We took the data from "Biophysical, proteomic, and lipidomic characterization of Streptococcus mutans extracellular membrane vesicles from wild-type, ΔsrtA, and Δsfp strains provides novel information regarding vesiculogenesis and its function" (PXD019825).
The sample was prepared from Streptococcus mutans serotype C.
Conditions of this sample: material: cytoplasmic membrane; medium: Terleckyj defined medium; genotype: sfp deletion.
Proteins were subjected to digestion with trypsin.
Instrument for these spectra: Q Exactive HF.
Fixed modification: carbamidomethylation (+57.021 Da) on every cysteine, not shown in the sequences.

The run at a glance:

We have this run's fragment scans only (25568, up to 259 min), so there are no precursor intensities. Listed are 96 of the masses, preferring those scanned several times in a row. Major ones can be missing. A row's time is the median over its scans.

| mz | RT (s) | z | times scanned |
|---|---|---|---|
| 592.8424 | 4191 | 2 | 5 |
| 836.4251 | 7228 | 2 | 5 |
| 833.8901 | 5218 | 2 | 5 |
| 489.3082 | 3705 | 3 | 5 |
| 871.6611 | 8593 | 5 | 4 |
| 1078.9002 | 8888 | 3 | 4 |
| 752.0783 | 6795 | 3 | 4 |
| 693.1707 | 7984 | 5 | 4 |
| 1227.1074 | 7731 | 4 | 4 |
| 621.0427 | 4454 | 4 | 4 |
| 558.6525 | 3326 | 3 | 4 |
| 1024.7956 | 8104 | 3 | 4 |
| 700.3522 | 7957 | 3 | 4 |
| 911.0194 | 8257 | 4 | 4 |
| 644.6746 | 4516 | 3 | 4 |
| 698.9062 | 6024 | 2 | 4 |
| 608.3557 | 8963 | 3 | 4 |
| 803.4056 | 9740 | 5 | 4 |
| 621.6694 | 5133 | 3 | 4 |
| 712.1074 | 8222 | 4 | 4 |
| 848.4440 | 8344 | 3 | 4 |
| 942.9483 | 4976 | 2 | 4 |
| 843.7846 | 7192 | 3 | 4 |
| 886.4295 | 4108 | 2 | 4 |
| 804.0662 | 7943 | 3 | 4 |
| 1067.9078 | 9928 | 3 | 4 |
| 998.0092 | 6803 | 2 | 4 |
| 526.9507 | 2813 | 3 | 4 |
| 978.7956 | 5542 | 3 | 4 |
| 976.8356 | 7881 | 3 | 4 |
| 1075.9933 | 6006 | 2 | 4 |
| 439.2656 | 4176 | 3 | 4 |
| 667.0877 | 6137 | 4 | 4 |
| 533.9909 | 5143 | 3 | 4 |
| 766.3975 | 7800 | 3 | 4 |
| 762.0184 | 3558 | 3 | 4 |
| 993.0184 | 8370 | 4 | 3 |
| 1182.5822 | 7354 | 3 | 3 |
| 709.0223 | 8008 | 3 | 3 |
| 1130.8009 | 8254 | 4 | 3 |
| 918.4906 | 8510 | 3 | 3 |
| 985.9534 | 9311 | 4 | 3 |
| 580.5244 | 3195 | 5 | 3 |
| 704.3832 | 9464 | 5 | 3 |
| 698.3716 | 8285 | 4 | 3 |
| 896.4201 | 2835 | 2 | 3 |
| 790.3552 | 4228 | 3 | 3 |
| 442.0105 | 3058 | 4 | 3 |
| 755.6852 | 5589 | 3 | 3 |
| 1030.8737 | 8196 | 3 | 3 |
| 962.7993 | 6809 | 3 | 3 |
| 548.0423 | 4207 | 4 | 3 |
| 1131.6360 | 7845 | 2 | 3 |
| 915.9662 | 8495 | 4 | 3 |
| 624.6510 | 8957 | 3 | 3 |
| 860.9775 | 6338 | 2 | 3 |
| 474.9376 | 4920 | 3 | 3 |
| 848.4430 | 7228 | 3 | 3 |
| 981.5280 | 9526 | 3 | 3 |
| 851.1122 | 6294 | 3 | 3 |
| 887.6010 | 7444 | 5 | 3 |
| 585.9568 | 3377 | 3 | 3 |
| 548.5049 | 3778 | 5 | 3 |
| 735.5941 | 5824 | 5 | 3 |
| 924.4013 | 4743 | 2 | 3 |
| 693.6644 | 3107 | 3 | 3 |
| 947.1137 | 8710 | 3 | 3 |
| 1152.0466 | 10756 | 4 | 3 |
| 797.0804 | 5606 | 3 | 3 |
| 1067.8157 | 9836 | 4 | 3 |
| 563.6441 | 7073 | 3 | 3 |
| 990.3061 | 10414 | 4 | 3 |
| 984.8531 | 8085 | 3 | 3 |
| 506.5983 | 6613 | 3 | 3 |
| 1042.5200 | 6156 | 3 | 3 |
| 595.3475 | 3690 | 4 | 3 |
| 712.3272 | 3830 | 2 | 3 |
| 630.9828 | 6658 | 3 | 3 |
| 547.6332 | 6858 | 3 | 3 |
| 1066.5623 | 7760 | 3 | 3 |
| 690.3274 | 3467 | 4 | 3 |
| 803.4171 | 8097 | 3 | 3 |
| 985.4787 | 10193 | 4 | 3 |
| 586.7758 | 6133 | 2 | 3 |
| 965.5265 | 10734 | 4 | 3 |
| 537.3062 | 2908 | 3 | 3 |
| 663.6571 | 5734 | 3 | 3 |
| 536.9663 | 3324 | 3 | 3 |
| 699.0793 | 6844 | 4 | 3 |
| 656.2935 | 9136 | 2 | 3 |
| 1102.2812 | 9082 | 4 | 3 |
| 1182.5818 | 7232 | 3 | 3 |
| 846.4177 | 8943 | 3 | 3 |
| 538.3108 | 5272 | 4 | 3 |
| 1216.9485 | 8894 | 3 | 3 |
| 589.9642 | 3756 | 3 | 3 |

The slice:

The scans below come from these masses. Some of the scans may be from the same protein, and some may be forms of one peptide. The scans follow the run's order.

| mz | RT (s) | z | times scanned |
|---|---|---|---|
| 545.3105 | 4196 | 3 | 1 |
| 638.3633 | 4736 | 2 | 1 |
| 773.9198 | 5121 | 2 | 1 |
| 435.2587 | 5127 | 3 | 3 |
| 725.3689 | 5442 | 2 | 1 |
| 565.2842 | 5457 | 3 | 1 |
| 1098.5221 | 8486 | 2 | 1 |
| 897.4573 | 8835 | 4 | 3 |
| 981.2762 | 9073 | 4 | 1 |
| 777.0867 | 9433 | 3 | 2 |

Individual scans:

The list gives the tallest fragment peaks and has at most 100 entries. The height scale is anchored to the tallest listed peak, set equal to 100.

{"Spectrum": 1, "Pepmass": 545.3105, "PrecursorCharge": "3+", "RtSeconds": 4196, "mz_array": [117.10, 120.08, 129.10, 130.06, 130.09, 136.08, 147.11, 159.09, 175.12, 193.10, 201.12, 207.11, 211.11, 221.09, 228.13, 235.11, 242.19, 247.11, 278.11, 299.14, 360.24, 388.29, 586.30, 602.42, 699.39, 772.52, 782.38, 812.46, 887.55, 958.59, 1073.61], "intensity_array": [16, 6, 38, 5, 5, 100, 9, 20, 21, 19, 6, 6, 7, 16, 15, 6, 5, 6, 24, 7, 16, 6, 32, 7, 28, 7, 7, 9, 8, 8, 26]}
Explained peaks: 147.11 y1 +K, 388.29 y3 +LK, 602.42 y5 +TL, 772.52 y7 +GL, 887.55 y8 +D, 958.59 y9 +A, 1073.61 y10 +D, 228.13 b2 +VQ, 129.10 y1-H2O, 130.09 y1-NH3, 211.11 b2-NH3, 193.10 internal GY-CO, 221.09 internal GY, 242.19 internal LK, 136.08 imm. Y
Match: VQGYIDADGLTLLKK, very strong
From: Orotate phosphoribosyltransferase (pyrE, Q8DTV2)

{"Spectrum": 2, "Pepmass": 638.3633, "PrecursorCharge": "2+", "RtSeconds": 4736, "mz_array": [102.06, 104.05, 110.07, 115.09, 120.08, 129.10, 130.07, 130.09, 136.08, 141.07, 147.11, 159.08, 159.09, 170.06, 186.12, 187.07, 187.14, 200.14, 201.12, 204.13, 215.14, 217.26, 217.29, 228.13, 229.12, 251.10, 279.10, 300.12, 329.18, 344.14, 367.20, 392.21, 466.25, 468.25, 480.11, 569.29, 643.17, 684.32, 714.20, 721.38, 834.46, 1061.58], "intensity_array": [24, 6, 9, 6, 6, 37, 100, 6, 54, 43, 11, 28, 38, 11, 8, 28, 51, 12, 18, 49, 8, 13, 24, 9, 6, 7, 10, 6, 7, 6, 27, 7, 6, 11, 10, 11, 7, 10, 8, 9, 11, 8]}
Explained peaks: 147.11 y1 +K, 204.13 y2 +G, 392.21 y4 +TS, 834.46 y8, 1061.58 y10 +NL, 215.14 b2 +TL, 329.18 b3 +N, 129.10 y1-H2O, 130.09 y1-NH3, 186.12 y2-H2O, 187.14 a2, 102.06 imm. E
Match: TLNLLETVTSGK, very strong
From: Amino acid ABC transporter ATP-binding protein (IGS65_004090, A0AAX1K593)

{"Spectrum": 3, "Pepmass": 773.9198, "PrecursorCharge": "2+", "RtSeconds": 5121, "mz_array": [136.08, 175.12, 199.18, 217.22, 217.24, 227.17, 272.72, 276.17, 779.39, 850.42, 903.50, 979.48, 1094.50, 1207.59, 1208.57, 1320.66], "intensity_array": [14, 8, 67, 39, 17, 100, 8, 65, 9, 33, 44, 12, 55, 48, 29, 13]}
Explained peaks: 175.12 y1 +R, 276.17 y2 +T, 779.39 y7, 850.42 y8 +A, 979.48 y9 +E, 1094.50 y10 +D, 1207.59 y11 +L, 1320.66 y12 +I, 227.17 b2 +IL, 199.18 a2
Match: ILILDEATSSIDTR, very strong
From: ABC transporter ATP-binding protein (IGS65_002855, A0AAX1K3S8)

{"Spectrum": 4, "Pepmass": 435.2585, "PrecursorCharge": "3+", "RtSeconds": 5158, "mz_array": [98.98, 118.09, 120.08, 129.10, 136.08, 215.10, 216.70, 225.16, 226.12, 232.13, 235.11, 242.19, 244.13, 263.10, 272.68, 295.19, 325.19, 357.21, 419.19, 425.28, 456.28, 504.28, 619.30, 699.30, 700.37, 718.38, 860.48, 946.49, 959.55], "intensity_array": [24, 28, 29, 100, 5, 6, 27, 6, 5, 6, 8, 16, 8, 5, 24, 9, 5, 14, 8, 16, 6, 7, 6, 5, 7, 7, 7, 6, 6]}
Explained peaks: 118.09 y1 +V, 232.13 y2 +N, 242.19 b2 +LK, 357.21 b3 +D, 504.28 b4 +F, 860.48 b7 +LDK, 959.55 b8 +V, 215.10 y2-NH3, 225.16 b2-NH3, 244.13 b4-NH3++, 456.28 internal LDKV, 120.08 imm. F
Match: LKDFLDKVLNV, very strong
From: Amino acid ABC transporter ATP-binding protein (IGS65_004090, A0AAX1K593)

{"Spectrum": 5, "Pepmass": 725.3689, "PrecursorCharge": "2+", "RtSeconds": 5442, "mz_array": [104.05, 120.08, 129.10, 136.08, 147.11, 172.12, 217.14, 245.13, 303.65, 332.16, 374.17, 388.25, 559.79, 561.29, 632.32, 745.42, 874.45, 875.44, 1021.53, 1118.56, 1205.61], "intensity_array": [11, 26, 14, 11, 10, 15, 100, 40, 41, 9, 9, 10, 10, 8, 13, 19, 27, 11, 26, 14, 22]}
Explained peaks: 147.11 y1 +K, 388.25 y3 +LQ, 632.32 y5 +ED, 745.42 y6 +L, 874.45 y7 +E, 1021.53 y8 +F, 1118.56 y9 +P, 559.79 y9++, 1205.61 y10 +S, 245.13 b2 +ML, 332.16 b3 +S, 129.10 y1-H2O, 217.14 a2, 374.17 internal PFE, 104.05 imm. M, 120.08 imm. F
Match: MLSPFELEDLQK, very strong
From: ORF2 protein (ORF2, P95775)

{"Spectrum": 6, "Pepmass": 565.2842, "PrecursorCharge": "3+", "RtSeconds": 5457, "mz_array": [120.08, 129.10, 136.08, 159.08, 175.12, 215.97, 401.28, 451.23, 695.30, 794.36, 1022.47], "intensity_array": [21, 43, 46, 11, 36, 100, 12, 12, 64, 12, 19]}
Explained peaks: 175.12 y1 +R, 451.23 y3 +FE, 695.30 y5 +ED, 794.36 y6 +V, 1022.47 y8 +DL, 159.08 b2 +GT, 120.08 imm. F
Match: GTSNALKDLVEDFER, strong
From: ORF2 protein (ORF2, P95775)

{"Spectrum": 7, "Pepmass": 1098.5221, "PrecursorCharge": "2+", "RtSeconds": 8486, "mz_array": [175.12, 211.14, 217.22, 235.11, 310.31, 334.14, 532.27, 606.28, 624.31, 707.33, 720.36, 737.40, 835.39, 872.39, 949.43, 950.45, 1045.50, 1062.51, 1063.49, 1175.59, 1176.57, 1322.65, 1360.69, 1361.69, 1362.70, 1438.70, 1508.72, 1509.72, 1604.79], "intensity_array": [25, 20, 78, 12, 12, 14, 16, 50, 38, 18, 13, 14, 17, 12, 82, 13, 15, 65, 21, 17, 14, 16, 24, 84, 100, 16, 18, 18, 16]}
Explained peaks: none made
Match: unassigned

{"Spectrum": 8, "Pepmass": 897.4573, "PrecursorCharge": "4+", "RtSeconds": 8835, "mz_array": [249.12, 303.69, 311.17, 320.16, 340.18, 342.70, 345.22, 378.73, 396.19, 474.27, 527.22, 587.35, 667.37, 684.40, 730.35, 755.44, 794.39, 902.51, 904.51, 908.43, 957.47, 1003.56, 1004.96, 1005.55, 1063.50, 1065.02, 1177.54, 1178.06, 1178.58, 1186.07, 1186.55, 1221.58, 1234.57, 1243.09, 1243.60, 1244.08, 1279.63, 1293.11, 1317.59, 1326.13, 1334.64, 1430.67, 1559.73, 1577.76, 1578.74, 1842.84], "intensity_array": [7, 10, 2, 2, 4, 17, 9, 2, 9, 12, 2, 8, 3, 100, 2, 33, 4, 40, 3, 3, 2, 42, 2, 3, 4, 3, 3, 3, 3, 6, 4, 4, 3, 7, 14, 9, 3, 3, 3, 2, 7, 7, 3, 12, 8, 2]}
Explained peaks: 345.22 y3 +LGR, 474.27 y4 +E, 587.35 y5 +I, 684.40 y6 +P, 342.70 y6++, 755.44 y7 +A, 902.51 y8 +F, 1003.56 y9 +T, 1317.59 b11, 1430.67 b12 +L, 1577.76 b13 +F, 1186.07 b20++, 1243.09 b21++ +N, 667.37 y6-NH3, 396.19 b4-H2O, 527.22 b5-H2O, 1559.73 b13-H2O, 1063.50 b18-NH3++, 1177.54 b20-NH3++, 1234.57 b21-NH3++, 1334.64 b23-NH3++, 249.12 internal TF, 320.16 internal TFA, 340.18 internal PIE
Match: ENIGMVFQHFNLFPHMTVLDNVTFAPIELGR, strong
From: Amino acid ABC transporter ATP-binding protein (IGS65_004090, A0AAX1K593)

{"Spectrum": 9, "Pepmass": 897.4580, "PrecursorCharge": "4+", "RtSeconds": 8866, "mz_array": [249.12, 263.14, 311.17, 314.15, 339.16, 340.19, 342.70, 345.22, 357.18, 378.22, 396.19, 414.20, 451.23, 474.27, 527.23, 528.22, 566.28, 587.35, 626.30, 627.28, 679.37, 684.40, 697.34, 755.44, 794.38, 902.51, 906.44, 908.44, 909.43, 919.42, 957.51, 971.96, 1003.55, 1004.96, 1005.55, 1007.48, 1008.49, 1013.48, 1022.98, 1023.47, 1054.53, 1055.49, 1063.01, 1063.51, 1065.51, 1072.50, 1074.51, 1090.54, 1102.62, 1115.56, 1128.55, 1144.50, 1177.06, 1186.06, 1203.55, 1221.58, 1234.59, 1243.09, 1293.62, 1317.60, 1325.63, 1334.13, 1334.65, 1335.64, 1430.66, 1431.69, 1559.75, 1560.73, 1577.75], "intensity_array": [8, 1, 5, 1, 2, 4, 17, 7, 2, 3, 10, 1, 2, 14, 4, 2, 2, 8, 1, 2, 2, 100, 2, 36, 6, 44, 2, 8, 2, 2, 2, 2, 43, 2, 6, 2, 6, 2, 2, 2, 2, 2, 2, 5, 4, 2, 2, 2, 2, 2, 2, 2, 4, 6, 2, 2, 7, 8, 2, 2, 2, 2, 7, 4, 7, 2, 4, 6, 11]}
The same precursor as scan 8. Shared peaks include scan 8's y3, y4, y5, y6, y6++, y7, y8 and y9.
Explained peaks: 345.22 y3 +LGR, 474.27 y4 +E, 587.35 y5 +I, 684.40 y6 +P, 342.70 y6++, 755.44 y7 +A, 378.22 y7++, 902.51 y8 +F, 1003.55 y9 +T, 1102.62 y10 +V, 357.18 b3 +ENI, 414.20 b4 +G, 919.42 b8, 1203.55 b10 +HF, 1317.60 b11 +N, 1577.75 b13 +LF, 906.44 b15++ +PH, 971.96 b16++ +M, 1128.55 b19++ +TVL, 1186.06 b20++ +D, 1243.09 b21++ +N, 339.16 b3-H2O, 396.19 b4-H2O, 527.23 b5-H2O, 626.30 b6-H2O, 627.28 b6-NH3, 1559.75 b13-H2O, 1560.73 b13-NH3, 1013.48 b17-H2O++, 1063.01 b18-H2O++, 1177.06 b20-H2O++, 1234.59 b21-NH3++, 1334.65 b23-NH3++, 249.12 internal TF, 340.19 internal PIE, 1063.51 b18-H2O++ isotope
Match: ENIGMVFQHFNLFPHMTVLDNVTFAPIELGR, very strong
From: Amino acid ABC transporter ATP-binding protein (IGS65_004090, A0AAX1K593)

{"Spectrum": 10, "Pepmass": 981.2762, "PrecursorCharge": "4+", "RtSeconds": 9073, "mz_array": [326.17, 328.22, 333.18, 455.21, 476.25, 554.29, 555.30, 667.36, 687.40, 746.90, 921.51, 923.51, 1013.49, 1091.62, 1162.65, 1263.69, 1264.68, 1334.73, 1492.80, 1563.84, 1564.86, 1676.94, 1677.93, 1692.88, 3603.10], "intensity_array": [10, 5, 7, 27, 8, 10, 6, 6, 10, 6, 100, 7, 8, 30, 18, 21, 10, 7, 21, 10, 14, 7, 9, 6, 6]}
Explained peaks: 333.18 y3 +ADK, 687.40 y7, 921.51 y9 +PH, 1091.62 y11 +GI, 1162.65 y12 +A, 1263.69 y13 +T, 1334.73 y14 +A, 1492.80 y16 +GT, 746.90 y16++, 1563.84 y17 +A, 1676.94 y18 +I, 328.22 b3 +TLI, 1692.88 b15, 554.29 b5-NH3, 326.17 internal PEV, 455.21 internal PEVE, 476.25 internal KEAF, 667.36 internal PEVEVI, 1677.93 y18 isotope
Match: TLIENGFVETIKEAFPEVEVIAGTATAGIPHGAIIADK, strong
From: Orotate phosphoribosyltransferase (pyrE, Q8DTV2)

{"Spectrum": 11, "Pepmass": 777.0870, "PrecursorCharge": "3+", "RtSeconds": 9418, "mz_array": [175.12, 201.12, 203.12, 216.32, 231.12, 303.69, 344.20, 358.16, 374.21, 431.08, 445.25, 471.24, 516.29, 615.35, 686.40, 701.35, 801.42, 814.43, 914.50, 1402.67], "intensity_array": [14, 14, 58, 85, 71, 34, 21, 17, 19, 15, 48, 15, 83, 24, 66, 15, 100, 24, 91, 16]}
Explained peaks: 175.12 y1 +R, 374.21 y3 +AQ, 445.25 y4 +A, 516.29 y5 +A, 615.35 y6 +V, 686.40 y7 +A, 801.42 y8 +D, 914.50 y9 +L, 231.12 b2 +MV, 344.20 b3 +I, 701.35 b6 +IED, 814.43 b7 +L, 203.12 a2, 201.12 internal IS, 358.16 internal IED, 471.24 internal IIED
Match: MVIIEDLISTGGSVLDAVAAAQR, very strong
From: Orotate phosphoribosyltransferase (pyrE, Q8DTV2)

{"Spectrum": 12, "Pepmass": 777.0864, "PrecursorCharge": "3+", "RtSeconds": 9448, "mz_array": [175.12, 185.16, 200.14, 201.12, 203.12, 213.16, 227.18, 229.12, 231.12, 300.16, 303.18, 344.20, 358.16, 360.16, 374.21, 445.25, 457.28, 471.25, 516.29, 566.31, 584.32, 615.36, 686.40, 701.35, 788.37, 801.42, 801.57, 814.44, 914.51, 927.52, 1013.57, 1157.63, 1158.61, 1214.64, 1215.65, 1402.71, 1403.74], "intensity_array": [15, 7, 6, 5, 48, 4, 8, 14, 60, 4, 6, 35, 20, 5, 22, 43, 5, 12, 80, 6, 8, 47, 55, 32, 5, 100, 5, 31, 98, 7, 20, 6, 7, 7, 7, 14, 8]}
The same precursor as scan 11. The peaks in common include scan 11's y1, y3, y4, y5, y6, y7, y8 and y9.
Explained peaks: 175.12 y1 +R, 303.18 y2 +Q, 374.21 y3 +A, 445.25 y4 +A, 516.29 y5 +A, 615.36 y6 +V, 686.40 y7 +A, 801.42 y8 +D, 914.51 y9 +L, 1013.57 y10 +V, 1157.63 y12 +GS, 1214.64 y13 +G, 231.12 b2 +MV, 344.20 b3 +I, 457.28 b4 +I, 701.35 b6 +ED, 814.44 b7 +L, 927.52 b8 +I, 203.12 a2, 185.16 internal VI-CO, 201.12 internal IS, 213.16 internal VI, 227.18 internal II, 229.12 internal DL, 300.16 internal LDA, 358.16 internal IED, 471.25 internal IIED, 1215.65 y13 isotope
Match: MVIIEDLISTGGSVLDAVAAAQR, very strong
From: Orotate phosphoribosyltransferase (pyrE, Q8DTV2)

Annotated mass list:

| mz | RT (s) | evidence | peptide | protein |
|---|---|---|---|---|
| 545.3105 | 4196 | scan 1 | VQGYIDADGLTLLKK | pyrE |
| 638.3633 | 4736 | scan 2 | TLNLLETVTSGK | Amino acid ABC transporter ATP-binding protein (A0AAX1K593) |
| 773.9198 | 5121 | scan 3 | ILILDEATSSIDTR | ABC transporter ATP-binding protein (A0AAX1K3S8) |
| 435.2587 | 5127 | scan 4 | LKDFLDKVLNV | Amino acid ABC transporter ATP-binding protein (A0AAX1K593) |
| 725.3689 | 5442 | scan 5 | MLSPFELEDLQK | ORF2 |
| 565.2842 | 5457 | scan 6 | GTSNALKDLVEDFER | ORF2 |
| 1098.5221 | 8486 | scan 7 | unknown | - |
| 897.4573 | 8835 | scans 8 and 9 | ENIGMVFQHFNLFPHMTVLDNVTFAPIELGR | Amino acid ABC transporter ATP-binding protein (A0AAX1K593) |
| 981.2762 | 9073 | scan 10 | TLIENGFVETIKEAFPEVEVIAGTATAGIPHGAIIADK | pyrE |
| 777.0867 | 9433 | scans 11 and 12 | MVIIEDLISTGGSVLDAVAAAQR | pyrE |

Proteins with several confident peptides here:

- Scans 1, 10, 11 and 12: 3 peptides of Orotate phosphoribosyltransferase (pyrE, Q8DTV2). These scans cover residues 50-87, 118-140 and 185-199 of its 209 residues.
- Scans 2, 4, 8 and 9: 3 peptides of Amino acid ABC transporter ATP-binding protein (IGS65_004090, A0AAX1K593). These scans cover residues 50-61, 81-111 and 236-246 of its 246 residues.
- Scans 5 and 6: 2 peptides of ORF2 protein (ORF2, P95775). These scans cover residues 119-133 and 138-149 of its 231 residues.